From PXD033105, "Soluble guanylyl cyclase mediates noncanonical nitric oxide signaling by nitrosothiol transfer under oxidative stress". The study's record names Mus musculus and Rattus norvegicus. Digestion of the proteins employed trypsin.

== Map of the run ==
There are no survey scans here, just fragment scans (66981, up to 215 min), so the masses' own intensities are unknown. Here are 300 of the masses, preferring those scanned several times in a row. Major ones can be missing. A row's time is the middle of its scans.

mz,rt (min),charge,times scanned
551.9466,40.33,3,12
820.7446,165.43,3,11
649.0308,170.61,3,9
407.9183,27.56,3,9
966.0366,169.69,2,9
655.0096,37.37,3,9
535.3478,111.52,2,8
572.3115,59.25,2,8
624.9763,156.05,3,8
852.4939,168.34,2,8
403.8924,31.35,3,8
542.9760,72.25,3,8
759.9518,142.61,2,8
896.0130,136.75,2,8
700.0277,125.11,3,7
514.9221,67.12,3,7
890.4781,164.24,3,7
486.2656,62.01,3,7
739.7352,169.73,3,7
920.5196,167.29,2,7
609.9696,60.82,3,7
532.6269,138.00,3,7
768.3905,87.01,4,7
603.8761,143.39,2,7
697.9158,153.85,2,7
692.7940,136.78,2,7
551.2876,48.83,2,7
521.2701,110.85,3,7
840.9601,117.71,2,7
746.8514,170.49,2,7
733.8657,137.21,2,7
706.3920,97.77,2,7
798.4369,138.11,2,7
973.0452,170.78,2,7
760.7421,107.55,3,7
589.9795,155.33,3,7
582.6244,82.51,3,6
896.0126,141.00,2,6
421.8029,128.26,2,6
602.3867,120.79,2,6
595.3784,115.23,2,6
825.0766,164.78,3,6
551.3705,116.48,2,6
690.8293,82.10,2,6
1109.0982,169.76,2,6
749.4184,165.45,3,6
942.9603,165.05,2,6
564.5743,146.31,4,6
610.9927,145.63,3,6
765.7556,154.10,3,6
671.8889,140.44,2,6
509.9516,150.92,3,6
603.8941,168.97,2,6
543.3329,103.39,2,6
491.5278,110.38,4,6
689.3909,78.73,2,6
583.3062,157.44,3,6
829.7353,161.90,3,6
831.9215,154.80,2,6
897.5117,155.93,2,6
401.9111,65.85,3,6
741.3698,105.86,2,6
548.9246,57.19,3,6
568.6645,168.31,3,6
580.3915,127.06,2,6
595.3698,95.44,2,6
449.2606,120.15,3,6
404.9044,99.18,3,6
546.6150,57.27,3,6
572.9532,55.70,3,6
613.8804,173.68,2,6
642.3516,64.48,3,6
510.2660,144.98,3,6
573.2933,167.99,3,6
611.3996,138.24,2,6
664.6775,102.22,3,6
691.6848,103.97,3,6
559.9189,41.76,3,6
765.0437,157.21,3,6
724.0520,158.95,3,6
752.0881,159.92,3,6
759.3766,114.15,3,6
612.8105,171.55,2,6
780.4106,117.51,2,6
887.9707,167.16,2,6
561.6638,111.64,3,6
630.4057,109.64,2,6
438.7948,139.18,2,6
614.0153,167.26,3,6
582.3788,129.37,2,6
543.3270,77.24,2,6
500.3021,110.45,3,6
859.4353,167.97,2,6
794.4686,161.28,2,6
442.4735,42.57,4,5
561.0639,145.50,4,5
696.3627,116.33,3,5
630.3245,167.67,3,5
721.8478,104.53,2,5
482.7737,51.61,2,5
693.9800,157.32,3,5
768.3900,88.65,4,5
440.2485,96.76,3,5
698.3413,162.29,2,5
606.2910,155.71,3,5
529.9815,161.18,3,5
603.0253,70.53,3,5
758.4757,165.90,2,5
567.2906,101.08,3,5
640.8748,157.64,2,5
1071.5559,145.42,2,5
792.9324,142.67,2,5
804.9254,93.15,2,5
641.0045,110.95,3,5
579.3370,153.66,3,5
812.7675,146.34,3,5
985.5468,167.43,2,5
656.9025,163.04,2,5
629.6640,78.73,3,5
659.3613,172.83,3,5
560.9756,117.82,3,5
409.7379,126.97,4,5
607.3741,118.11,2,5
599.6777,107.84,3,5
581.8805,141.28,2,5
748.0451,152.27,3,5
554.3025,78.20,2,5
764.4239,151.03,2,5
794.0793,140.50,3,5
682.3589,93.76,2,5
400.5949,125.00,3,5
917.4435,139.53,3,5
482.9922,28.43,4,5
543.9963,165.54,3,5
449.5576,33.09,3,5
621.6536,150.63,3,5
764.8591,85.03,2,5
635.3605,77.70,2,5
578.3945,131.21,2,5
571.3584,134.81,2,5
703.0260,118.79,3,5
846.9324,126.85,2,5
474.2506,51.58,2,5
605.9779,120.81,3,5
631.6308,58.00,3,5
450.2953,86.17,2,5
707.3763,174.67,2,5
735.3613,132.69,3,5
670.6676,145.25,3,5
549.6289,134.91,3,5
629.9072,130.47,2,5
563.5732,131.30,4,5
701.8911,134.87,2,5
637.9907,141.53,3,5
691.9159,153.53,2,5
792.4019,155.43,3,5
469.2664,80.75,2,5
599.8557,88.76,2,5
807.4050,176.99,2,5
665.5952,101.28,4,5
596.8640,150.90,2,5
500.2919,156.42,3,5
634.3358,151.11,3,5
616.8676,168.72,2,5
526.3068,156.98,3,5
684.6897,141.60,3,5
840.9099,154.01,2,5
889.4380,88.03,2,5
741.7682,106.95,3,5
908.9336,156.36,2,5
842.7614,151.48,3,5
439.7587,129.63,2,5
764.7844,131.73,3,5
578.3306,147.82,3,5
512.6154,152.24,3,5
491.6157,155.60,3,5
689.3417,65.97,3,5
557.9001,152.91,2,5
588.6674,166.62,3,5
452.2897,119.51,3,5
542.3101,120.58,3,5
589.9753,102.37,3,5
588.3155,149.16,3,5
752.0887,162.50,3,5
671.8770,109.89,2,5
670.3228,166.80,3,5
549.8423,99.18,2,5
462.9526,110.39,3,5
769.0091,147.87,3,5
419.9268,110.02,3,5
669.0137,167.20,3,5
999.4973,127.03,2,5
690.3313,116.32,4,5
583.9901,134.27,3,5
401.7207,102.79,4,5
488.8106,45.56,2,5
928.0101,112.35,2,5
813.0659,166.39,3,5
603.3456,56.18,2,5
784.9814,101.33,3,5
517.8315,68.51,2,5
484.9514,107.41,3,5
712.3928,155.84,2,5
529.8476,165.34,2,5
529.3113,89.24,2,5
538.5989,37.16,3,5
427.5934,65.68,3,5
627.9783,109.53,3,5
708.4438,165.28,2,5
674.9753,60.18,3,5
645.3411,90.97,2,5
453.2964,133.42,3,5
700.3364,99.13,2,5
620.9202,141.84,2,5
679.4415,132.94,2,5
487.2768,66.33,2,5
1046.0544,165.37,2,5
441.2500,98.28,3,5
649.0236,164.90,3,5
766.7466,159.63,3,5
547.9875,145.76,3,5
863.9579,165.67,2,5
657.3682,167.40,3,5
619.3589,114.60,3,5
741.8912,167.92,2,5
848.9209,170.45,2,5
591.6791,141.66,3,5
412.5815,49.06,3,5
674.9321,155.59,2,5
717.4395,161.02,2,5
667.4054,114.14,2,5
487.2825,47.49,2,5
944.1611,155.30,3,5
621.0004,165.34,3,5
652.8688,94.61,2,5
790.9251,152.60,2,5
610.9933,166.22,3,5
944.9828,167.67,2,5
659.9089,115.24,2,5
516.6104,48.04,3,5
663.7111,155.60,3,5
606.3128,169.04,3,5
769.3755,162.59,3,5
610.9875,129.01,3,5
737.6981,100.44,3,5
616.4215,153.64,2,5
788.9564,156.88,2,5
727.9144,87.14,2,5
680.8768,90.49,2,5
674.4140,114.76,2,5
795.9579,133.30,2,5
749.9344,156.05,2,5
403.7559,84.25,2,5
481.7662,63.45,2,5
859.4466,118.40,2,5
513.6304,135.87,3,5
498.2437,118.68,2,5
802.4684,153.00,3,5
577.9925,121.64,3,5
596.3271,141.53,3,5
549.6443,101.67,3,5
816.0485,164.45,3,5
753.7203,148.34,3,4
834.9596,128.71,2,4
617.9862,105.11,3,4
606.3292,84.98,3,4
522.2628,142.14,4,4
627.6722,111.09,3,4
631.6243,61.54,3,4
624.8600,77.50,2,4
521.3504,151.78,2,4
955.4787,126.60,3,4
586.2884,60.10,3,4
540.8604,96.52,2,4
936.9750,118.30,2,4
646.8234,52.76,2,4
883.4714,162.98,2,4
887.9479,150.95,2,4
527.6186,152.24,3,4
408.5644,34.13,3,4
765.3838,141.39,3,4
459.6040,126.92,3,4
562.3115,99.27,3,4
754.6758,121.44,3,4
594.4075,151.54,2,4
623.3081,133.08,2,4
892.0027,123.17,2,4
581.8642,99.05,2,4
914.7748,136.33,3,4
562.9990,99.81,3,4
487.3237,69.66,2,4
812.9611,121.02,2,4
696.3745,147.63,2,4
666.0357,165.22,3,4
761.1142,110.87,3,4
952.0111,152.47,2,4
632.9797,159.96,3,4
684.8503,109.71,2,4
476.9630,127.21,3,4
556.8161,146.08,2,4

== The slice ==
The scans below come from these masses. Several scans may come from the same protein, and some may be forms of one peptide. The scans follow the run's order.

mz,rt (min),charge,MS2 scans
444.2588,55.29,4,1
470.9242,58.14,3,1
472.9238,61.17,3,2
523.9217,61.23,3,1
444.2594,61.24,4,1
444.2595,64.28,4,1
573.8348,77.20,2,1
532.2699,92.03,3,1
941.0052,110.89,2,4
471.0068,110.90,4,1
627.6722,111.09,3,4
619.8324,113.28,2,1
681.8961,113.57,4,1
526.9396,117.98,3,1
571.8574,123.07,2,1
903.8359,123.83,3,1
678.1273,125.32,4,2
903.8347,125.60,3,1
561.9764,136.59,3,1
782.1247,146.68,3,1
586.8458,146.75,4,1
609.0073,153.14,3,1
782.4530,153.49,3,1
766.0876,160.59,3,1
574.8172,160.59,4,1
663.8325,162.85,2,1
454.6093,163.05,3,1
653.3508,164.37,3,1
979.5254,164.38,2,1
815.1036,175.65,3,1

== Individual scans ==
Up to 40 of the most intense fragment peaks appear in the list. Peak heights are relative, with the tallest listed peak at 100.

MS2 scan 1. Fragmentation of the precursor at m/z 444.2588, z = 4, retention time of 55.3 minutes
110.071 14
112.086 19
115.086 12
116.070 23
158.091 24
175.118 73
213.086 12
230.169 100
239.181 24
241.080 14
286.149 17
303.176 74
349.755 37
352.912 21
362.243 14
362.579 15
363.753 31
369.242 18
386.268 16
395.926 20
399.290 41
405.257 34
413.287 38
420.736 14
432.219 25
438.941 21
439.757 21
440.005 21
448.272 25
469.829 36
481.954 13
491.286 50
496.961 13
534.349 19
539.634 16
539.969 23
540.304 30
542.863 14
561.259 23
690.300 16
What each peak is: 175.118 -> y1 +R, 303.176 -> y2 +Q, 432.219 -> y3 +E, 561.259 -> y4 +E, 690.300 -> y5 +E, 386.268 -> b1 +[TMT6plex]-R, 542.863 -> b5 2+, 362.243 -> b5 3+, 405.257 -> b6 3+ +E, 448.272 -> b7 3+ +E, 491.286 -> b8 3+ +E, 158.091 -> y1-NH3, 286.149 -> y2-NH3, 363.753 -> b2-NH3 2+, 413.287 -> b3-NH3 2+, 469.829 -> b4-NH3 2+, 534.349 -> b5-NH3 2+, 439.757 -> precursor-H2O 4+, 440.005 -> precursor-NH3 4+, 112.086 -> imm. R-NH3, 230.169 -> tag ion, 362.579 -> b5 3+ isotope
Match: [TMT6plex]-RK[TMT6plex]VLEEEEQR
Chance of being right: 0.99

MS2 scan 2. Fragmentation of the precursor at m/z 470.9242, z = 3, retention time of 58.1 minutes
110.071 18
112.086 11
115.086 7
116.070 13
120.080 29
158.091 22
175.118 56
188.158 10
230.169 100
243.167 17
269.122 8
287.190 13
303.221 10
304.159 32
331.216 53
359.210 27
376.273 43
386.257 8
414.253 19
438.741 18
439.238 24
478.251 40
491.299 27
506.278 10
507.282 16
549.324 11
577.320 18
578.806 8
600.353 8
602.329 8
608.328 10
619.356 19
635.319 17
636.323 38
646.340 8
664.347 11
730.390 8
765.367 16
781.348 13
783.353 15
What each peak is: 376.273 -> y1 +K[TMT6plex], 491.299 -> y2 +D, 619.356 -> y3 +Q, 331.216 -> b1 +[TMT6plex]-T, 478.251 -> b2 +M[Oxidation], 577.320 -> b3 +V, 664.347 -> b4 +S, 602.329 -> y3-NH3, 730.390 -> y4-NH3, 414.253 -> b2-CH4SO, 600.353 -> b4-CH4SO, 646.340 -> b4-H2O, 303.221 -> a1, 549.324 -> a3, 230.169 -> tag ion
Match: [TMT6plex]-TM[Oxidation]VSQQDK[TMT6plex]
Chance of being right: 0.99

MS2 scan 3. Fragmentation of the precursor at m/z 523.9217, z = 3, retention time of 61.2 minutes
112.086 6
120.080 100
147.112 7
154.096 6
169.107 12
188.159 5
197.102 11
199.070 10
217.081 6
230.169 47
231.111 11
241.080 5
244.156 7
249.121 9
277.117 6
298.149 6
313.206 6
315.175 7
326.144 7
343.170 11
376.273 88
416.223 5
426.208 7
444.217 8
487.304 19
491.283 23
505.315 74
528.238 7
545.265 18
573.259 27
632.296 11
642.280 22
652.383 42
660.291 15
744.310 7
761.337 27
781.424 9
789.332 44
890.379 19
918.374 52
What each peak is: 376.273 -> y1 +K[TMT6plex], 505.315 -> y2 +E, 652.383 -> y3 +F, 781.424 -> y4 +E, 343.170 -> b3 +RGE, 444.217 -> b4 +T, 573.259 -> b5 +E, 660.291 -> b6 +S, 789.332 -> b7 +E, 918.374 -> b8 +E, 487.304 -> y2-H2O, 244.156 -> y2-H2O 2+, 197.102 -> b2-NH3, 326.144 -> b3-NH3, 426.208 -> b4-H2O, 642.280 -> b6-H2O, 315.175 -> a3, 416.223 -> a4, 545.265 -> a5, 632.296 -> a6, 761.337 -> a7, 890.379 -> a8, 199.070 -> internal-ES-H2O, 217.081 -> internal-ES, 249.121 -> internal-EF-CO, 277.117 -> internal-EF, 112.086 -> imm. R-NH3, 120.080 -> imm. F, 230.169 -> tag ion
Match: RGETESEEFEK[TMT6plex]
Chance of being right: 0.99

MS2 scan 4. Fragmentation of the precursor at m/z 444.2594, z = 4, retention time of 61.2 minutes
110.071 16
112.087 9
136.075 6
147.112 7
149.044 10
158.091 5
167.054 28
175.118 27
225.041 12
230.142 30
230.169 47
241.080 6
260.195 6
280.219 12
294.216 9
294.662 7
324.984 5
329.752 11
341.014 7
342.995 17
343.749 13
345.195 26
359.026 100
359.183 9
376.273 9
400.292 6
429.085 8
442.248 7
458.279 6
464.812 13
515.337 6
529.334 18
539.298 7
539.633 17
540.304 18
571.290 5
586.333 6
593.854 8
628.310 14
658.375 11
What each peak is: 175.118 -> y1 +R, 230.142 -> y3 2+ +QR, 294.662 -> y4 2+ +E, 359.183 -> y5 2+ +E, 294.216 -> b1 2+ +[TMT6plex]-K[TMT6plex], 343.749 -> b2 2+ +V, 400.292 -> b3 2+ +L, 464.812 -> b4 2+ +E, 529.334 -> b5 2+ +E, 593.854 -> b6 2+ +E, 658.375 -> b7 2+ +E, 158.091 -> y1-NH3, 442.248 -> y3-NH3, 571.290 -> y4-NH3, 112.087 -> imm. R-NH3, 230.169 -> tag ion
Match: [TMT6plex]-K[TMT6plex]VLEEEEQRR
Chance of being right: 0.99

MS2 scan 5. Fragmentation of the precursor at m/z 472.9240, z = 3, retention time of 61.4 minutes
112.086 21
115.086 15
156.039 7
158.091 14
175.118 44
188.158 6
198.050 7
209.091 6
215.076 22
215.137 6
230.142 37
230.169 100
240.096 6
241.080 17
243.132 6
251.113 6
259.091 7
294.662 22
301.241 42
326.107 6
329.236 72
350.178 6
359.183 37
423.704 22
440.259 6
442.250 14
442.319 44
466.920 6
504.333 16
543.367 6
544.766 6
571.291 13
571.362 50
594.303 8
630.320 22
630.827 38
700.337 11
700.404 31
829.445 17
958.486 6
Relative to scan 4, the neutral mass is about 357.26 Da lighter. Shared peaks include scan 4's y1, y3 2+, y4 2+ and y5 2+.
What each peak is: 175.118 -> y1 +R, 230.142 -> y3 2+ +QR, 294.662 -> y4 2+ +E, 359.183 -> y5 2+ +E, 423.704 -> y6 2+ +E, 544.766 -> y8 2+ +LE, 329.236 -> b1 +[TMT6plex]-V, 442.319 -> b2 +L, 571.362 -> b3 +E, 700.404 -> b4 +E, 829.445 -> b5 +E, 958.486 -> b6 +E, 158.091 -> y1-NH3, 442.250 -> y3-NH3, 571.291 -> y4-NH3, 700.337 -> y5-NH3, 350.178 -> y5-H2O 2+, 301.241 -> a1, 543.367 -> a3, 466.920 -> precursor-H2O 3+, 215.137 -> internal-LE-CO, 241.080 -> internal-EE-H2O, 243.132 -> internal-LE, 259.091 -> internal-EE, 112.086 -> imm. R-NH3, 230.169 -> tag ion
Match: [TMT6plex]-VLEEEEQRR
Chance of being right: 0.99

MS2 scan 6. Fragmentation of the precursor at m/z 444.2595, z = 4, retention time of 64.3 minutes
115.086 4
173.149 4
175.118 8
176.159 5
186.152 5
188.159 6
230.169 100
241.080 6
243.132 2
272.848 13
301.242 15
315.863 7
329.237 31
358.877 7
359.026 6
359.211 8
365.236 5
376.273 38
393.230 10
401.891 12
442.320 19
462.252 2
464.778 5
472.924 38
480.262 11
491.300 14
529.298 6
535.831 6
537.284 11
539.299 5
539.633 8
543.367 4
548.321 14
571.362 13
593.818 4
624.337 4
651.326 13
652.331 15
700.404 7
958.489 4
Against scan 5, this peptide measures about 357.26 Da heavier. Shared peaks include scan 5's b1, b2, b3, b4 and b6.
What each peak is: 376.273 -> y1 +K[TMT6plex], 272.848 -> y4 3+ +QRR, 315.863 -> y5 3+ +E, 358.877 -> y6 3+ +E, 401.891 -> y7 3+ +E, 329.237 -> b1 +[TMT6plex]-V, 442.320 -> b2 +L, 571.362 -> b3 +E, 700.404 -> b4 +E, 958.489 -> b6 +EE, 464.778 -> y5-NH3 2+, 529.298 -> y6-NH3 2+, 593.818 -> y7-NH3 2+, 301.242 -> a1, 543.367 -> a3, 230.169 -> tag ion, 359.211 -> y6 3+ isotope
Match: [TMT6plex]-VLEEEEQRRK[TMT6plex]
Chance of being right: 0.99

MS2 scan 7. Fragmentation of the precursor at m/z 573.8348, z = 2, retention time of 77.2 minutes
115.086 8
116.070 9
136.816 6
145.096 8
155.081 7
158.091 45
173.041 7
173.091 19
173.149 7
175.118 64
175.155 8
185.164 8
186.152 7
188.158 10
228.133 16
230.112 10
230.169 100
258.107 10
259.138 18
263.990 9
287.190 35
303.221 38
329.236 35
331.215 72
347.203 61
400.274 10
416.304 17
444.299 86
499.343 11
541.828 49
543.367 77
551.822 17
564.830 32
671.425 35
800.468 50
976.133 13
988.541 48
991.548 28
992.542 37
What each peak is: 175.118 -> y1 +R, 347.203 -> y3 +AT, 331.215 -> b1 +[TMT6plex]-T, 444.299 -> b2 +I, 543.367 -> b3 +V, 671.425 -> b4 +Q, 800.468 -> b5 +E, 158.091 -> y1-NH3, 259.138 -> y2-NH3, 230.112 -> y4-NH3 2+, 303.221 -> a1, 416.304 -> a2, 564.830 -> precursor-H2O 2+, 145.096 -> internal-AT-CO, 155.081 -> internal-AT-H2O, 173.091 -> internal-AT, 228.133 -> internal-VQ, 258.107 -> internal-QE, 230.169 -> tag ion
Match: [TMT6plex]-TIVQEATR
Chance of being right: 0.99

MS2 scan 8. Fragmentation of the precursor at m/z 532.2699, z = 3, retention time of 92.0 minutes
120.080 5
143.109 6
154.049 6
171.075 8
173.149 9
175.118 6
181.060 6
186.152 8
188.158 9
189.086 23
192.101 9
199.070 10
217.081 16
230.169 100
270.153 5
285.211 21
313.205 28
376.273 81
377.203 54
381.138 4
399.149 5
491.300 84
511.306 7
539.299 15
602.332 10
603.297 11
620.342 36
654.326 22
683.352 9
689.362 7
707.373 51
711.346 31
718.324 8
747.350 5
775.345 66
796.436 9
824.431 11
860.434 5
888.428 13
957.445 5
What each peak is: 376.273 -> y1 +K[TMT6plex], 491.300 -> y2 +D, 620.342 -> y3 +E, 707.373 -> y4 +S, 377.203 -> b1 +[TMT6plex]-M[Oxidation], 603.297 -> b3 +PE, 718.324 -> b4 +D, 775.345 -> b5 +G, 888.428 -> b6 +L, 602.332 -> y3-H2O, 689.362 -> y4-H2O, 539.299 -> b3-CH4SO, 654.326 -> b4-CH4SO, 711.346 -> b5-CH4SO, 824.431 -> b6-CH4SO, 957.445 -> b7-H2O, 747.350 -> a5, 860.434 -> a6, 189.086 -> internal-SE-CO, 199.070 -> internal-SE-H2O, 217.081 -> internal-SE, 399.149 -> internal-PEDG, 230.169 -> tag ion
Match: [TMT6plex]-M[Oxidation]PEDGLSEDK[TMT6plex]
Chance of being right: 0.99

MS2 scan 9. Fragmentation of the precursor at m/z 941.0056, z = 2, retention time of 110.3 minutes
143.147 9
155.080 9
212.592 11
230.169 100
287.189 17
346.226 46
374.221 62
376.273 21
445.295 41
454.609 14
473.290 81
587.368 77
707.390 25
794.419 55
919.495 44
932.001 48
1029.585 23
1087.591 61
What each peak is: 376.273 -> y1 +K[TMT6plex], 587.368 -> y3 +PN, 1087.591 -> y9, 287.189 -> b1 +[TMT6plex]-G, 374.221 -> b2 +S, 473.290 -> b3 +V, 707.390 -> b5 +FS, 794.419 -> b6 +S, 346.226 -> a2, 445.295 -> a3, 932.001 -> precursor-H2O 2+, 230.169 -> tag ion
Match: [TMT6plex]-GSVFSSPSASGTPNK[TMT6plex]
Chance of being right: 0.99

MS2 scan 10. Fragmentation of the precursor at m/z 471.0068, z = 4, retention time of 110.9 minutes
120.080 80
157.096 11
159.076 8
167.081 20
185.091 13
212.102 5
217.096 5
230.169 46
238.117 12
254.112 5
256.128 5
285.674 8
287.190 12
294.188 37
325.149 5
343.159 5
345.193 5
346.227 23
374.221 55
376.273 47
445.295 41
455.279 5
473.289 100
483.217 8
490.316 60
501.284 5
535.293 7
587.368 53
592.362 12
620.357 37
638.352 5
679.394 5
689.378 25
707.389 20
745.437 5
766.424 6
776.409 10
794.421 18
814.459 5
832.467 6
Same neutral mass as scan 9, in a different charge state. Shared peaks include that scan's b1, b2, b3, b5, b6, y1 and y3.
What each peak is: 376.273 -> y1 +K[TMT6plex], 490.316 -> y2 +N, 587.368 -> y3 +P, 294.188 -> y3 2+, 745.437 -> y5 +GT, 832.467 -> y6 +S, 287.190 -> b1 +[TMT6plex]-G, 374.221 -> b2 +S, 473.289 -> b3 +V, 620.357 -> b4 +F, 707.389 -> b5 +S, 794.421 -> b6 +S, 285.674 -> y3-NH3 2+, 814.459 -> y6-H2O, 535.293 -> y9-H2O 2+, 455.279 -> b3-H2O, 689.378 -> b5-H2O, 776.409 -> b6-H2O, 346.227 -> a2, 445.295 -> a3, 592.362 -> a4, 679.394 -> a5, 766.424 -> a6, 157.096 -> internal-SP-CO, 159.076 -> internal-SA, 167.081 -> internal-SP-H2O, 185.091 -> internal-SP, 212.102 -> internal-PN, 238.117 -> internal-PSA-H2O, 256.128 -> internal-PSA, 343.159 -> internal-SPSA, 120.080 -> imm. F, 230.169 -> tag ion
Match: [TMT6plex]-GSVFSSPSASGTPNK[TMT6plex]
Chance of being right: 0.99

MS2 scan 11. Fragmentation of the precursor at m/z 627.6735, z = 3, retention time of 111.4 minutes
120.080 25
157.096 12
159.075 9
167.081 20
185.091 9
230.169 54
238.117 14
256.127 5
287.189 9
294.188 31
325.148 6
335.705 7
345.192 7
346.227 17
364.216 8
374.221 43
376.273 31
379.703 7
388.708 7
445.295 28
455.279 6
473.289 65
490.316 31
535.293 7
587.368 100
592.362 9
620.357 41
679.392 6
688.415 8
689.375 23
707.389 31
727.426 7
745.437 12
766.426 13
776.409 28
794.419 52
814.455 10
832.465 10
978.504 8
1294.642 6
The same neutral mass as scan 10, in a different charge state and at about the same time. Shared peaks include that scan's b5, b6, y1, y2, y3, y3 2+, y5 and y6.
What each peak is: 376.273 -> y1 +K[TMT6plex], 490.316 -> y2 +N, 587.368 -> y3 +P, 294.188 -> y3 2+, 688.415 -> y4 +T, 745.437 -> y5 +G, 832.465 -> y6 +S, 287.189 -> b1 +[TMT6plex]-G, 374.221 -> b2 +S, 473.289 -> b3 +V, 620.357 -> b4 +F, 707.389 -> b5 +S, 794.419 -> b6 +S, 978.504 -> b8 +PS, 1294.642 -> b12, 335.705 -> y4-H2O 2+, 727.426 -> y5-H2O, 364.216 -> y5-H2O 2+, 814.455 -> y6-H2O, 535.293 -> y9-H2O 2+, 455.279 -> b3-H2O, 689.375 -> b5-H2O, 776.409 -> b6-H2O, 346.227 -> a2, 445.295 -> a3, 592.362 -> a4, 679.392 -> a5, 766.426 -> a6, 157.096 -> internal-SP-CO, 159.075 -> internal-SA, 167.081 -> internal-SP-H2O, 185.091 -> internal-SP, 238.117 -> internal-PSA-H2O, 256.127 -> internal-PSA, 120.080 -> imm. F, 230.169 -> tag ion
Match: [TMT6plex]-GSVFSSPSASGTPNK[TMT6plex]
Chance of being right: 0.99

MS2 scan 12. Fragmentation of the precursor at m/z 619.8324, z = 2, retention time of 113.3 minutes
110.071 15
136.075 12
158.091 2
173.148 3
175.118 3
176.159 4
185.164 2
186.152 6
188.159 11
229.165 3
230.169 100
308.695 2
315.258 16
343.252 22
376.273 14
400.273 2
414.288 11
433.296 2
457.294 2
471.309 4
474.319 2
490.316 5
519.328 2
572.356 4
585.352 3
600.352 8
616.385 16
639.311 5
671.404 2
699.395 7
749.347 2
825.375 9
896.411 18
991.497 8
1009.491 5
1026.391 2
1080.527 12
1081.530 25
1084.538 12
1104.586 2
What each peak is: 376.273 -> y1 +K[TMT6plex], 433.296 -> y2 +G, 490.316 -> y3 +G, 639.311 -> y4 +C[Methylthio], 825.375 -> y6 +GE, 896.411 -> y7 +A, 343.252 -> b1 +[TMT6plex]-L, 414.288 -> b2 +A, 471.309 -> b3 +G, 600.352 -> b4 +E, 749.347 -> b5 +C[Methylthio], 315.258 -> a1, 572.356 -> a4, 230.169 -> tag ion
Match: [TMT6plex]-LAGEC[Methylthio]GGK[TMT6plex]
Chance of being right: 0.99

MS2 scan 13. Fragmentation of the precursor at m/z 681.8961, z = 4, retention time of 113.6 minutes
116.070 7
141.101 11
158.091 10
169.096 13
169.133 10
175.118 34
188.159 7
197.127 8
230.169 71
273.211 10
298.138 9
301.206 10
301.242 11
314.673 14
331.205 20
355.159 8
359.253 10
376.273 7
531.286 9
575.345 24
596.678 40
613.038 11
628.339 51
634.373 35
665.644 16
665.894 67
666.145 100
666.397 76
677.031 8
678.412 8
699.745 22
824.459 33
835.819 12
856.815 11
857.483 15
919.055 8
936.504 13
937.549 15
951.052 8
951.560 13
What each peak is: 175.118 -> y1 +R, 331.205 -> y3 +GV, 531.286 -> y5 +AE, 628.339 -> y6 +P, 314.673 -> y6 2+, 824.459 -> y8 +PV, 937.549 -> y9 +L, 301.206 -> b1 +[TMT6plex]-A, 596.678 -> b11 3+, 951.052 -> b12 2+ +L, 634.373 -> b12 3+, 699.745 -> b14 3+ +PV, 158.091 -> y1-NH3, 273.211 -> a1, 665.894 -> precursor-CH4SO 4+, 298.138 -> internal-PAE, 355.159 -> internal-PAEG, 230.169 -> tag ion, 666.145 -> precursor-CH4SO 4+ isotope, 666.397 -> precursor-CH4SO 4+ 2nd isotope, 951.560 -> b12 2+ isotope
Match: [TMT6plex]-ASK[TMT6plex]PM[Oxidation]K[TMT6plex]PAASDLPVPAEGVR
Chance of being right: 0.90

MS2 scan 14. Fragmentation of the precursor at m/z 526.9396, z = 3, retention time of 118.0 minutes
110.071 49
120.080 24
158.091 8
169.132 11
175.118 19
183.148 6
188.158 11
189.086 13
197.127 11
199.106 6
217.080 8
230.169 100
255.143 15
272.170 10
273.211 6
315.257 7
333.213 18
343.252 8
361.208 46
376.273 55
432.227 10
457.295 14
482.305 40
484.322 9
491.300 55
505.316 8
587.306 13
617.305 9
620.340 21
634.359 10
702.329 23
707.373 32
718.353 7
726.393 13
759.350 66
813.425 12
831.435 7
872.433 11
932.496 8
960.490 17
Compared with scan 8, the neutral mass is about 15.99 Da lighter. Shared peaks include that scan's y1, y2, y3 and y4. Shifted by that mass: scan 8's b1 to 361.208, b3 to 587.306, b4 to 702.329, b5 to 759.350, b6 to 872.433.
What each peak is: 376.273 -> y1 +K[TMT6plex], 491.300 -> y2 +D, 620.340 -> y3 +E, 707.373 -> y4 +S, 361.208 -> b1 +[TMT6plex]-M, 587.306 -> b3 +PE, 702.329 -> b4 +D, 759.350 -> b5 +G, 872.433 -> b6 +L, 333.213 -> a1, 189.086 -> internal-SE-CO, 217.080 -> internal-SE, 230.169 -> tag ion
Match: [TMT6plex]-MPEDGLSEDK[TMT6plex]
Chance of being right: 0.99

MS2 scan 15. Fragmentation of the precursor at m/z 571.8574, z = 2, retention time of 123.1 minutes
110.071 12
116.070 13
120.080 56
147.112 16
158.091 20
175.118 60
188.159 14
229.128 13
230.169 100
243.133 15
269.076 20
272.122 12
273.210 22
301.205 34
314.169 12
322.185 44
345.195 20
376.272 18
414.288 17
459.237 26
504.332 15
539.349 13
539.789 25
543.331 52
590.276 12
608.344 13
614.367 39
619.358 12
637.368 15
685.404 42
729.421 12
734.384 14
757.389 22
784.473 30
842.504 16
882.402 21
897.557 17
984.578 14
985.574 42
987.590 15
What each peak is: 175.118 -> y1 +R, 729.421 -> y7, 842.504 -> y8 +I, 301.205 -> b1 +[TMT6plex]-A, 414.288 -> b2 +I, 543.331 -> b3 +E, 614.367 -> b4 +A, 685.404 -> b5 +A, 784.473 -> b6 +V, 897.557 -> b7 +L, 158.091 -> y1-NH3, 229.128 -> y2-NH3, 273.210 -> a1, 272.122 -> internal-EAA, 314.169 -> internal-IEA, 230.169 -> tag ion
Match: [TMT6plex]-AIEAAVLAR
Chance of being right: 0.99

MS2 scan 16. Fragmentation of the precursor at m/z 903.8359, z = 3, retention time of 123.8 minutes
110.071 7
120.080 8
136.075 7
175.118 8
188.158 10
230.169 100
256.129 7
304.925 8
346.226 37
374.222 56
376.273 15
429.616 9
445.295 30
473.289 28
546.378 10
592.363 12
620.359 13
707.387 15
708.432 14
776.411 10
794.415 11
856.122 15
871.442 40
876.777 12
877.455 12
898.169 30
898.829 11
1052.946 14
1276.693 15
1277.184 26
Relative to scan 11, this peptide measures about 828.49 Da heavier. The peaks in common include scan 11's b2, b3, b4, b5, b6 and y1. Moved by the same mass, divided by the ion's charge: that scan's y3 2+ to 708.432 (y9 2+ here).
What each peak is: 376.273 -> y1 +K[TMT6plex], 546.378 -> y3 +GL, 708.432 -> y9 2+, 374.222 -> b2 +[TMT6plex]-GS, 473.289 -> b3 +V, 620.359 -> b4 +F, 707.387 -> b5 +S, 794.415 -> b6 +S, 776.411 -> b6-H2O, 346.226 -> a2, 445.295 -> a3, 592.363 -> a4, 898.169 -> precursor-NH3 3+, 256.129 -> internal-PSA, 120.080 -> imm. F, 230.169 -> tag ion
Match: [TMT6plex]-GSVFSSPSASGTPNK[TMT6plex]ETAGLK[TMT6plex]
Chance of being right: 0.90

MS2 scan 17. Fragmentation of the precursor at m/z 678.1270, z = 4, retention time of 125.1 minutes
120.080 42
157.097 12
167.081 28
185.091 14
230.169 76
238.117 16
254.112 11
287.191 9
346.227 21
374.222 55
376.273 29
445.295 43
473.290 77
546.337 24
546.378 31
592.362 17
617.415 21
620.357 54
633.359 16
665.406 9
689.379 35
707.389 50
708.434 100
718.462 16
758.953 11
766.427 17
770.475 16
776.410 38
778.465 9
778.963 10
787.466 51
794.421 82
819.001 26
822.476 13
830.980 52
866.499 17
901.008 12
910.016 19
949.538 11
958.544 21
The same neutral mass as scan 16, at another charge. The peaks in common include that scan's b2, b3, b4, b5, b6, y1, y3 and y9 2+.
What each peak is: 376.273 -> y1 +K[TMT6plex], 546.378 -> y3 +GL, 617.415 -> y4 +A, 718.462 -> y5 +T, 708.434 -> y9 2+, 758.953 -> y10 2+ +T, 787.466 -> y11 2+ +G, 830.980 -> y12 2+ +S, 866.499 -> y13 2+ +A, 910.016 -> y14 2+ +S, 958.544 -> y15 2+ +P, 287.191 -> b1 +[TMT6plex]-G, 374.222 -> b2 +S, 473.290 -> b3 +V, 620.357 -> b4 +F, 707.389 -> b5 +S, 794.421 -> b6 +S, 778.465 -> y11-H2O 2+, 901.008 -> y14-H2O 2+, 949.538 -> y15-H2O 2+, 689.379 -> b5-H2O, 776.410 -> b6-H2O, 346.227 -> a2, 445.295 -> a3, 592.362 -> a4, 766.427 -> a6, 157.097 -> internal-SP-CO, 167.081 -> internal-SP-H2O, 185.091 -> internal-SP, 120.080 -> imm. F, 230.169 -> tag ion, 778.963 -> y11-H2O 2+ isotope
Match: [TMT6plex]-GSVFSSPSASGTPNK[TMT6plex]ETAGLK[TMT6plex]
Chance of being right: 0.99

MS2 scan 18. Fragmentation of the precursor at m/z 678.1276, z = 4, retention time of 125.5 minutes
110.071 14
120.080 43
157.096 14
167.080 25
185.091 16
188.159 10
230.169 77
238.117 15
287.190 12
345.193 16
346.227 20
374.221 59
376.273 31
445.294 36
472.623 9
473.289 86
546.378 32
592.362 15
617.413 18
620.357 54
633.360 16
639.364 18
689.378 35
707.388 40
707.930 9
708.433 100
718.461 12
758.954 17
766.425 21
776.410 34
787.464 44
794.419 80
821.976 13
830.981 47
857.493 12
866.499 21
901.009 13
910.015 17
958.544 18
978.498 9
Same precursor as scan 17 and at about the same time. Shared peaks include scan 17's y5, y9 2+, y10 2+, y11 2+, y12 2+, y13 2+, y14 2+ and y15 2+.
What each peak is: 376.273 -> y1 +K[TMT6plex], 546.378 -> y3 +GL, 617.413 -> y4 +A, 718.461 -> y5 +T, 708.433 -> y9 2+, 472.623 -> y9 3+, 758.954 -> y10 2+ +T, 787.464 -> y11 2+ +G, 830.981 -> y12 2+ +S, 866.499 -> y13 2+ +A, 910.015 -> y14 2+ +S, 958.544 -> y15 2+ +P, 639.364 -> y15 3+, 287.190 -> b1 +[TMT6plex]-G, 374.221 -> b2 +S, 473.289 -> b3 +V, 620.357 -> b4 +F, 707.388 -> b5 +S, 794.419 -> b6 +S, 978.498 -> b8 +PS, 821.976 -> y12-H2O 2+, 857.493 -> y13-H2O 2+, 901.009 -> y14-H2O 2+, 689.378 -> b5-H2O, 776.410 -> b6-H2O, 346.227 -> a2, 445.294 -> a3, 592.362 -> a4, 766.425 -> a6, 157.096 -> internal-SP-CO, 167.080 -> internal-SP-H2O, 185.091 -> internal-SP, 120.080 -> imm. F, 230.169 -> tag ion
Match: [TMT6plex]-GSVFSSPSASGTPNK[TMT6plex]ETAGLK[TMT6plex]
Chance of being right: 0.99

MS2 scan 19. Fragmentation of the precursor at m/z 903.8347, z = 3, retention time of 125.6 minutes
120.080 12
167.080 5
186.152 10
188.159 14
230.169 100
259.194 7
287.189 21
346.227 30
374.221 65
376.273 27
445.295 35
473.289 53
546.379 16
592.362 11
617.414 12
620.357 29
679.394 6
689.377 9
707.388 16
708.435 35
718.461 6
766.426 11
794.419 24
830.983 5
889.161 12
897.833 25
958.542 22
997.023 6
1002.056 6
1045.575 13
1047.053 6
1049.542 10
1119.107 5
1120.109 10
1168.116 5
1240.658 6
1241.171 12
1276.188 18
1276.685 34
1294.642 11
The same neutral mass as scan 18, in a different charge state and at about the same time. Recurring here: scan 18's b6, y1, y3, y4, y5, y9 2+, y12 2+ and y15 2+.
What each peak is: 376.273 -> y1 +K[TMT6plex], 546.379 -> y3 +GL, 617.414 -> y4 +A, 718.461 -> y5 +T, 708.435 -> y9 2+, 830.983 -> y12 2+ +SGT, 958.542 -> y15 2+ +PSA, 1002.056 -> y16 2+ +S, 1045.575 -> y17 2+ +S, 1119.107 -> y18 2+ +F, 287.189 -> b1 +[TMT6plex]-G, 374.221 -> b2 +S, 473.289 -> b3 +V, 620.357 -> b4 +F, 707.388 -> b5 +S, 794.419 -> b6 +S, 1049.542 -> b9 +PSA, 1294.642 -> b12 +SGT, 1047.053 -> b17 2+, 689.377 -> b5-H2O, 259.194 -> a1, 346.227 -> a2, 445.295 -> a3, 592.362 -> a4, 679.394 -> a5, 766.426 -> a6, 897.833 -> precursor-H2O 3+, 120.080 -> imm. F, 230.169 -> tag ion
Match: [TMT6plex]-GSVFSSPSASGTPNK[TMT6plex]ETAGLK[TMT6plex]
Chance of being right: 0.99

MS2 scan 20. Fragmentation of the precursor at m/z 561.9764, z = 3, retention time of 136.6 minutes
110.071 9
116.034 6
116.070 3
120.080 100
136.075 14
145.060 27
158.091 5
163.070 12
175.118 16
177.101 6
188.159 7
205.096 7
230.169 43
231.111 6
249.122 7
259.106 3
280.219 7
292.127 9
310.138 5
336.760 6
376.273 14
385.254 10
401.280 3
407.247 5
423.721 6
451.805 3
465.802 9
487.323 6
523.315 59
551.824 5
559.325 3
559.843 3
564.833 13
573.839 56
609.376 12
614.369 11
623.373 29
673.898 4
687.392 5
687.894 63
What each peak is: 163.070 -> y2 +GS, 310.138 -> y3 +F, 401.280 -> b3 2+ +[TMT6plex]-K[TMT6plex]IT, 465.802 -> b4 2+ +E, 523.315 -> b5 2+ +D, 573.839 -> b6 2+ +T, 623.373 -> b7 2+ +V, 687.894 -> b8 2+ +E, 145.060 -> y2-H2O, 292.127 -> y3-H2O, 564.833 -> b6-H2O 2+, 614.369 -> b7-H2O 2+, 177.101 -> internal-FG-CO, 205.096 -> internal-FG, 120.080 -> imm. F, 230.169 -> tag ion
Match: [TMT6plex]-K[TMT6plex]ITEDTVEFGS
Chance of being right: 0.99

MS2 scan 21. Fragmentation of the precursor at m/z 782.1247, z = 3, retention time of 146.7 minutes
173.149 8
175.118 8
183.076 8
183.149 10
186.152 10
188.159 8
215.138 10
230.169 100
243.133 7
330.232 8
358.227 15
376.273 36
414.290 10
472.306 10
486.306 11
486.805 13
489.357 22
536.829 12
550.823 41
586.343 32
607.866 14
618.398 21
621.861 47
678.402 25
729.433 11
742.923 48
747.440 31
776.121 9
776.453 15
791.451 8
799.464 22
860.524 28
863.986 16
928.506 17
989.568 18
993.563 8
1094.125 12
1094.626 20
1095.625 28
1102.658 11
What each peak is: 376.273 -> y1 +K[TMT6plex], 489.357 -> y2 +L, 618.398 -> y3 +E, 747.440 -> y4 +E, 860.524 -> y5 +L, 989.568 -> y6 +E, 1102.658 -> y7 +L, 358.227 -> b1 +[TMT6plex]-Q, 486.306 -> b4 2+ +K[TMT6plex]QQ, 550.823 -> b5 2+ +E, 586.343 -> b6 2+ +A, 621.861 -> b7 2+ +A, 678.402 -> b8 2+ +L, 742.923 -> b9 2+ +E, 799.464 -> b10 2+ +L, 863.986 -> b11 2+ +E, 928.506 -> b12 2+ +E, 729.433 -> y4-H2O, 330.232 -> a1, 776.121 -> precursor-H2O 3+, 776.453 -> precursor-NH3 3+, 215.138 -> internal-LE-CO, 243.133 -> internal-LE, 230.169 -> tag ion, 486.805 -> b4 2+ isotope
Match: [TMT6plex]-QK[TMT6plex]QQEAALELEELK[TMT6plex]
Chance of being right: 0.99

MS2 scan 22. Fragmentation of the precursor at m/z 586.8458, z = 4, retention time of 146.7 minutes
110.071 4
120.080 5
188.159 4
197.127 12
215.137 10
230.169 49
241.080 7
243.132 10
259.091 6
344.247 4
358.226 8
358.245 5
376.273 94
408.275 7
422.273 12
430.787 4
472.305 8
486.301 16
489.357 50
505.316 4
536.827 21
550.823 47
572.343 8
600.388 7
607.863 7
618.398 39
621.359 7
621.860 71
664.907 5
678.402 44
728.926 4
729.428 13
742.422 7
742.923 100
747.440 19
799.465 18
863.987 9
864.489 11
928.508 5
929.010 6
The same neutral mass as scan 21, in a different charge state and at about the same time. Shared peaks include scan 21's b9 2+, b10 2+, b11 2+, b12 2+, y1, y2, y3 and y4.
What each peak is: 376.273 -> y1 +K[TMT6plex], 489.357 -> y2 +L, 618.398 -> y3 +E, 747.440 -> y4 +E, 358.226 -> b1 +[TMT6plex]-Q, 358.245 -> b2 2+ +K[TMT6plex], 422.273 -> b3 2+ +Q, 486.301 -> b4 2+ +Q, 550.823 -> b5 2+ +E, 621.860 -> b7 2+ +AA, 678.402 -> b8 2+ +L, 742.923 -> b9 2+ +E, 799.465 -> b10 2+ +L, 863.987 -> b11 2+ +E, 928.508 -> b12 2+ +E, 600.388 -> y3-H2O, 729.428 -> y4-H2O, 215.137 -> internal-LE-CO, 241.080 -> internal-EE-H2O, 243.132 -> internal-LE, 259.091 -> internal-EE, 230.169 -> tag ion, 864.489 -> b11 2+ isotope, 929.010 -> b12 2+ isotope
Match: [TMT6plex]-QK[TMT6plex]QQEAALELEELK[TMT6plex]
Chance of being right: 0.99

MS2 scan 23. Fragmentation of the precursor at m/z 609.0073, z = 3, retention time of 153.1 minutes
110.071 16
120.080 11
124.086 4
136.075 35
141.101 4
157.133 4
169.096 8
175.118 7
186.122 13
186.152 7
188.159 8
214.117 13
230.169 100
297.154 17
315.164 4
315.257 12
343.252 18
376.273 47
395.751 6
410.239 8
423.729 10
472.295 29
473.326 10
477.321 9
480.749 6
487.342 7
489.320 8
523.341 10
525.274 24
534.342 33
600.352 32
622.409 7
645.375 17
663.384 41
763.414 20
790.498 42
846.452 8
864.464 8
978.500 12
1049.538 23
What each peak is: 376.273 -> y1 +K[TMT6plex], 477.321 -> y2 +T, 534.342 -> y3 +G, 663.384 -> y4 +E, 343.252 -> b1 +[TMT6plex]-L, 472.295 -> b2 +E, 600.352 -> b3 +Q, 763.414 -> b4 +Y, 864.464 -> b5 +T, 978.500 -> b6 +N, 1049.538 -> b7 +A, 645.375 -> y4-H2O, 846.452 -> b5-H2O, 315.257 -> a1, 136.075 -> imm. Y, 230.169 -> tag ion
Match: [TMT6plex]-LEQYTNAIEGTK[TMT6plex]
Chance of being right: 0.99

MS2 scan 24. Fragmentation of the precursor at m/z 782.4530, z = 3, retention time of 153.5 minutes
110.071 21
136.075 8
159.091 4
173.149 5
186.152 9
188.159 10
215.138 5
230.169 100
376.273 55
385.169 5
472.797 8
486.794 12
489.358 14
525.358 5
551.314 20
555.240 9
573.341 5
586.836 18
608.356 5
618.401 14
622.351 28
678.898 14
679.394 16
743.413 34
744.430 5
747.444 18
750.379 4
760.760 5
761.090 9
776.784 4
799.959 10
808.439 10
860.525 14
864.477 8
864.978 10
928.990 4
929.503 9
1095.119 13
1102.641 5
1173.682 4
Against scan 22, this peptide measures about 0.98 Da heavier. The peaks in common include that scan's y1, y2, y3 and y4. Shifted by that mass, divided by the ion's charge: that scan's b4 2+ to 486.794, b5 2+ to 551.314, b7 2+ to 622.351, b8 2+ to 678.898, b9 2+ to 743.413.
What each peak is: 376.273 -> y1 +K[TMT6plex], 489.358 -> y2 +L, 618.401 -> y3 +E, 747.444 -> y4 +E, 860.525 -> y5 +L, 1102.641 -> y7 +LE, 1173.682 -> y8 +A, 486.794 -> b4 2+, 551.314 -> b5 2+ +E, 586.836 -> b6 2+ +A, 622.351 -> b7 2+ +A, 678.898 -> b8 2+ +L, 743.413 -> b9 2+ +E, 799.959 -> b10 2+ +L, 864.477 -> b11 2+ +E, 928.990 -> b12 2+ +E, 776.784 -> precursor-NH3 3+, 230.169 -> tag ion, 679.394 -> b8 2+ isotope, 864.978 -> b11 2+ isotope
Match: [TMT6plex]-Q[Deamidated]K[TMT6plex]QQEAALELEELK[TMT6plex]
Chance of being right: 0.80
Runners-up: [TMT6plex]-QK[TMT6plex]QQ[Deamidated]EAALELEELK[TMT6plex], probability 0.10; [TMT6plex]-QK[TMT6plex]Q[Deamidated]QEAALELEELK[TMT6plex], probability 0.10

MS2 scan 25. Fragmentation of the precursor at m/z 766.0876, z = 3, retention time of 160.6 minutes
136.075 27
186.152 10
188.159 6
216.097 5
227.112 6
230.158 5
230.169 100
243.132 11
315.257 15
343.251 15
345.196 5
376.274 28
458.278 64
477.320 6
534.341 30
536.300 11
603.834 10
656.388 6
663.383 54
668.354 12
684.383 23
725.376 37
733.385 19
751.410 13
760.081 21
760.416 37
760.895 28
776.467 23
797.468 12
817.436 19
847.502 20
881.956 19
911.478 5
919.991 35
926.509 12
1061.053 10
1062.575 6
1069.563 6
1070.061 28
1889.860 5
Compared with scan 23, this peptide measures about 471.24 Da heavier. Recurring here: that scan's b1, y1, y2, y3 and y4.
What each peak is: 376.274 -> y1 +K[TMT6plex], 477.320 -> y2 +T, 534.341 -> y3 +G, 663.383 -> y4 +E, 776.467 -> y5 +I, 847.502 -> y6 +A, 919.991 -> y14 2+, 343.251 -> b1 +[TMT6plex]-I, 458.278 -> b2 +D, 536.300 -> b7 2+, 668.354 -> b9 2+ +YT, 725.376 -> b10 2+ +N, 760.895 -> b11 2+ +A, 817.436 -> b12 2+ +I, 881.956 -> b13 2+ +E, 230.158 -> y2-H2O 2+, 911.478 -> y14-NH3 2+, 684.383 -> b4-NH3, 797.468 -> b5-NH3, 926.509 -> b6-NH3, 315.257 -> a1, 760.081 -> precursor-H2O 3+, 760.416 -> precursor-NH3 3+, 216.097 -> internal-TN, 243.132 -> internal-LE, 136.075 -> imm. Y, 230.169 -> tag ion
Match: [TMT6plex]-IDSRLEQYTNAIEGTK[TMT6plex]
Chance of being right: 0.99

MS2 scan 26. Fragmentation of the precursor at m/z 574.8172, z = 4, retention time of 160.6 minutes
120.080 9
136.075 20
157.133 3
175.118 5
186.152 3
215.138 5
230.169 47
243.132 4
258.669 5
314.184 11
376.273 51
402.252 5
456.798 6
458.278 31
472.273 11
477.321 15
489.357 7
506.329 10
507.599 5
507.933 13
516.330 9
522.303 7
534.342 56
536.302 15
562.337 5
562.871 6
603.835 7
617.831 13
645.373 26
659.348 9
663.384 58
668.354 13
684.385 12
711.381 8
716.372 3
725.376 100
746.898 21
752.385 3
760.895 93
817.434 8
Same neutral mass as scan 25, in a different charge state and at about the same time. Shared peaks include that scan's b9 2+, b10 2+, b11 2+, b12 2+, y1, y2, y3 and y4.
What each peak is: 376.273 -> y1 +K[TMT6plex], 477.321 -> y2 +T, 534.342 -> y3 +G, 663.384 -> y4 +E, 458.278 -> b2 +[TMT6plex]-ID, 472.273 -> b6 2+, 536.302 -> b7 2+ +Q, 617.831 -> b8 2+ +Y, 668.354 -> b9 2+ +T, 725.376 -> b10 2+ +N, 760.895 -> b11 2+ +A, 817.434 -> b12 2+ +I, 516.330 -> y3-H2O, 258.669 -> y3-H2O 2+, 645.373 -> y4-H2O, 684.385 -> b4-NH3, 659.348 -> b9-H2O 2+, 716.372 -> b10-H2O 2+, 752.385 -> b11-NH3 2+, 215.138 -> internal-LE-CO, 243.132 -> internal-LE, 136.075 -> imm. Y, 230.169 -> tag ion
Match: [TMT6plex]-IDSRLEQYTNAIEGTK[TMT6plex]
Chance of being right: 0.99

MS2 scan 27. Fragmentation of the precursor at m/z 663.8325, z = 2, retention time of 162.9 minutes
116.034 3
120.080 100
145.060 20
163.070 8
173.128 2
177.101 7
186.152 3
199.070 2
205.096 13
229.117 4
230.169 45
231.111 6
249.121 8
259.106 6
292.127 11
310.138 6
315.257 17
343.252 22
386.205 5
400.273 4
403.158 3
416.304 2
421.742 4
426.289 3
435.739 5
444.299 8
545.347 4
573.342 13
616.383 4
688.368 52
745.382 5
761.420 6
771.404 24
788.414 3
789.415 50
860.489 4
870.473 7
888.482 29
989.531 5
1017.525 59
What each peak is: 163.070 -> y2 +GS, 310.138 -> y3 +F, 343.252 -> b1 +[TMT6plex]-I, 444.299 -> b2 +T, 573.342 -> b3 +E, 688.368 -> b4 +D, 789.415 -> b5 +T, 888.482 -> b6 +V, 1017.525 -> b7 +E, 145.060 -> y2-H2O, 292.127 -> y3-H2O, 426.289 -> b2-H2O, 771.404 -> b5-H2O, 870.473 -> b6-H2O, 315.257 -> a1, 416.304 -> a2, 545.347 -> a3, 761.420 -> a5, 860.489 -> a6, 989.531 -> a7, 177.101 -> internal-FG-CO, 205.096 -> internal-FG, 229.117 -> internal-VE, 120.080 -> imm. F, 230.169 -> tag ion
Match: [TMT6plex]-ITEDTVEFGS
Chance of being right: 0.99

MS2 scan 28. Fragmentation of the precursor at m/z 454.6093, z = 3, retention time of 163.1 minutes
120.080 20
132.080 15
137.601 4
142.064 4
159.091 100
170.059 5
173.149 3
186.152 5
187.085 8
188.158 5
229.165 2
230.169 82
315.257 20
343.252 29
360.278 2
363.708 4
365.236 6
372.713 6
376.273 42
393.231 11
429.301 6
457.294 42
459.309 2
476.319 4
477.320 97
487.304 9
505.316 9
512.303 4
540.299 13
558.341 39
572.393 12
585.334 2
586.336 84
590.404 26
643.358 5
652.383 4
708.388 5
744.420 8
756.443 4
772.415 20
What each peak is: 376.273 -> y1 +K[TMT6plex], 477.320 -> y2 +T, 590.404 -> y3 +L, 343.252 -> b1 +[TMT6plex]-I, 457.294 -> b2 +N, 586.336 -> b3 +E, 772.415 -> b4 +W, 459.309 -> y2-H2O, 572.393 -> y3-H2O, 315.257 -> a1, 429.301 -> a2, 558.341 -> a3, 744.420 -> a4, 159.091 -> imm. W, 230.169 -> tag ion
Match: [TMT6plex]-INEWLTK[TMT6plex]
Chance of being right: 0.99

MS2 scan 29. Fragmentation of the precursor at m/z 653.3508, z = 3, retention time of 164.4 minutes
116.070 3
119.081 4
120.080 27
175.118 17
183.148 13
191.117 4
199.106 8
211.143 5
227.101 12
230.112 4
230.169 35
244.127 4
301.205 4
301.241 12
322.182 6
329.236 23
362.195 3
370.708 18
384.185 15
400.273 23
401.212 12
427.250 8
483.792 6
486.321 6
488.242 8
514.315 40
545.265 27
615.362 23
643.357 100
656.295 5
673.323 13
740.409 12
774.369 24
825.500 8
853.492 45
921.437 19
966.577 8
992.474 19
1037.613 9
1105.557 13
What each peak is: 175.118 -> y1 +R, 401.212 -> y3 +PE, 488.242 -> y4 +S, 545.265 -> y5 +G, 673.323 -> y6 +Q, 774.369 -> y7 +T, 921.437 -> y8 +F, 992.474 -> y9 +A, 1105.557 -> y10 +L, 329.236 -> b1 +[TMT6plex]-V, 400.273 -> b2 +A, 514.315 -> b3 +N, 643.357 -> b4 +E, 740.409 -> b5 +P, 853.492 -> b6 +I, 966.577 -> b7 +L, 1037.613 -> b8 +A, 384.185 -> y3-NH3, 656.295 -> y6-NH3, 301.241 -> a1, 486.321 -> a3, 615.362 -> a4, 825.500 -> a6, 183.148 -> internal-PI-CO, 199.106 -> internal-EP-CO, 211.143 -> internal-PI, 227.101 -> internal-EP, 230.112 -> internal-TQ, 120.080 -> imm. F, 230.169 -> tag ion
Match: [TMT6plex]-VANEPILAFTQGSPER
Chance of being right: 0.99

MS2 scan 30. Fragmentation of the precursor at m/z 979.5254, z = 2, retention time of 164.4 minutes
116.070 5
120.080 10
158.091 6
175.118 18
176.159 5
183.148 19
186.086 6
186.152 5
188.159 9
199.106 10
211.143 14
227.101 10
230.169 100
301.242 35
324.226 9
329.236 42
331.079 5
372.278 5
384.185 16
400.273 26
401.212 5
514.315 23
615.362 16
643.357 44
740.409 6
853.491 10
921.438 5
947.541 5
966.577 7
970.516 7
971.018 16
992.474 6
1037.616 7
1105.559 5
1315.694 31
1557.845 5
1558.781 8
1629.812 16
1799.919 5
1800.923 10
Same neutral mass as scan 29, in a different charge state and at about the same time. The peaks in common include that scan's b6, b7, b8, y1, y3, y8, y9 and y10.
What each peak is: 175.118 -> y1 +R, 401.212 -> y3 +PE, 921.438 -> y8, 992.474 -> y9 +A, 1105.559 -> y10 +L, 1315.694 -> y12 +PI, 1558.781 -> y14 +NE, 1629.812 -> y15 +A, 329.236 -> b1 +[TMT6plex]-V, 400.273 -> b2 +A, 514.315 -> b3 +N, 643.357 -> b4 +E, 740.409 -> b5 +P, 853.491 -> b6 +I, 966.577 -> b7 +L, 1037.616 -> b8 +A, 1557.845 -> b13, 158.091 -> y1-NH3, 384.185 -> y3-NH3, 301.242 -> a1, 372.278 -> a2, 615.362 -> a4, 970.516 -> precursor-H2O 2+, 971.018 -> precursor-NH3 2+, 183.148 -> internal-PI-CO, 186.086 -> internal-AN, 199.106 -> internal-EP-CO, 211.143 -> internal-PI, 227.101 -> internal-EP, 324.226 -> internal-PIL, 120.080 -> imm. F, 230.169 -> tag ion
Match: [TMT6plex]-VANEPILAFTQGSPER
Chance of being right: 0.99

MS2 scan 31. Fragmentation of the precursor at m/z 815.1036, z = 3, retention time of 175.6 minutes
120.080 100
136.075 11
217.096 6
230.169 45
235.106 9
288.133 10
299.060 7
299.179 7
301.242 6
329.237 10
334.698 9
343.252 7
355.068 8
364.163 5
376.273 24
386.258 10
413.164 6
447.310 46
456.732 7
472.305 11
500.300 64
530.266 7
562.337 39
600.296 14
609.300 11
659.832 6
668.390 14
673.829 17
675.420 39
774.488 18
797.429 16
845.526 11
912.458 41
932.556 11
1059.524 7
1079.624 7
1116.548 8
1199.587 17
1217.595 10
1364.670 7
What each peak is: 376.273 -> y1 +K[TMT6plex], 447.310 -> y2 +A, 562.337 -> y3 +D, 675.420 -> y4 +I, 774.488 -> y5 +V, 845.526 -> y6 +A, 932.556 -> y7 +S, 1079.624 -> y8 +F, 329.237 -> b1 +[TMT6plex]-V, 386.258 -> b2 +G, 500.300 -> b3 +N, 668.390 -> b5 +PA, 797.429 -> b6 +E, 912.458 -> b7 +D, 1059.524 -> b8 +F, 1116.548 -> b9 +G, 1217.595 -> b10 +T, 1364.670 -> b11 +F, 1199.587 -> b10-H2O, 301.242 -> a1, 472.305 -> a3, 217.096 -> internal-FS-H2O, 235.106 -> internal-FS, 413.164 -> internal-PAED, 120.080 -> imm. F, 230.169 -> tag ion
Match: [TMT6plex]-VGNPAEDFGTFFSAVIDAK[TMT6plex]
Chance of being right: 0.90

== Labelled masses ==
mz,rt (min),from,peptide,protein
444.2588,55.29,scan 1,[TMT6plex]-RK[TMT6plex]VLEEEEQR,Cald1
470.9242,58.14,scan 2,[TMT6plex]-TM[Oxidation]VSQQDK[TMT6plex],Abcd3
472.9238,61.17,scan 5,[TMT6plex]-VLEEEEQRR,Cald1
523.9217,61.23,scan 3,RGETESEEFEK[TMT6plex],Cald1
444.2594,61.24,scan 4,[TMT6plex]-K[TMT6plex]VLEEEEQRR,Cald1
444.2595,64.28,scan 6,[TMT6plex]-VLEEEEQRRK[TMT6plex],Cald1
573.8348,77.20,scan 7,[TMT6plex]-TIVQEATR,Aldh4a1
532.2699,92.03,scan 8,[TMT6plex]-M[Oxidation]PEDGLSEDK[TMT6plex],Cald1
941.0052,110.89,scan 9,[TMT6plex]-GSVFSSPSASGTPNK[TMT6plex],Cald1
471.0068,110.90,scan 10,[TMT6plex]-GSVFSSPSASGTPNK[TMT6plex],Cald1
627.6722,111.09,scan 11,[TMT6plex]-GSVFSSPSASGTPNK[TMT6plex],Cald1
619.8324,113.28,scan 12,[TMT6plex]-LAGEC[Methylthio]GGK[TMT6plex],Aldh4a1
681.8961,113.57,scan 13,[TMT6plex]-ASK[TMT6plex]PM[Oxidation]K[TMT6plex]PAASDLPVPAEGVR,Cald1
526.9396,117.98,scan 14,[TMT6plex]-MPEDGLSEDK[TMT6plex],Cald1
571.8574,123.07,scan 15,[TMT6plex]-AIEAAVLAR,Aldh4a1
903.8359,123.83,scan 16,[TMT6plex]-GSVFSSPSASGTPNK[TMT6plex]ETAGLK[TMT6plex],Cald1
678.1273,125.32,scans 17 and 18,[TMT6plex]-GSVFSSPSASGTPNK[TMT6plex]ETAGLK[TMT6plex],Cald1
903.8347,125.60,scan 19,[TMT6plex]-GSVFSSPSASGTPNK[TMT6plex]ETAGLK[TMT6plex],Cald1
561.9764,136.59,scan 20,[TMT6plex]-K[TMT6plex]ITEDTVEFGS,Abcd3
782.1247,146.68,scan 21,[TMT6plex]-QK[TMT6plex]QQEAALELEELK[TMT6plex],Cald1
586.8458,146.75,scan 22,[TMT6plex]-QK[TMT6plex]QQEAALELEELK[TMT6plex],Cald1
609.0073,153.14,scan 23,[TMT6plex]-LEQYTNAIEGTK[TMT6plex],Cald1
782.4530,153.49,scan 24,[TMT6plex]-Q[Deamidated]K[TMT6plex]QQEAALELEELK[TMT6plex] (site uncertain),Cald1
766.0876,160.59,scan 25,[TMT6plex]-IDSRLEQYTNAIEGTK[TMT6plex],Cald1
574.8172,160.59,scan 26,[TMT6plex]-IDSRLEQYTNAIEGTK[TMT6plex],Cald1
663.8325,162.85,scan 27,[TMT6plex]-ITEDTVEFGS,Abcd3
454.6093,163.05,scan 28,[TMT6plex]-INEWLTK[TMT6plex],Cald1
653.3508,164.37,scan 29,[TMT6plex]-VANEPILAFTQGSPER,Aldh4a1
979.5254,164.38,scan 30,[TMT6plex]-VANEPILAFTQGSPER,Aldh4a1
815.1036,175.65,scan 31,[TMT6plex]-VGNPAEDFGTFFSAVIDAK[TMT6plex],Aldh4a1

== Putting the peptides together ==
- Scans 1, 3, 4, 5, 6, 8, 9, 10, 11, 13, 14, 16, 17, 18, 19, 21, 22, 23, 24, 25, 26 and 28: 13 peptides of Non-muscle caldesmon (Cald1, Q62736, Rattus norvegicus). These scans cover residues 282-292, 295-308, 315-326, 361-370, 413-448, 457-477 and 484-490 of its 531 residues.
- Scans 2, 20 and 27: 3 peptides of ATP-binding cassette sub-family D member 3 (Abcd3, P16970, Rattus norvegicus). These scans cover residues 409-416 and 649-659 of its 659 residues.
- Scans 7, 12, 15, 29, 30 and 31: 5 peptides of Delta-1-pyrroline-5-carboxylate dehydrogenase, mitochondrial (Aldh4a1, P0C2X9, Rattus norvegicus). These scans cover residues 31-46, 104-112, 310-317, 376-394 and 487-494 of its 563 residues.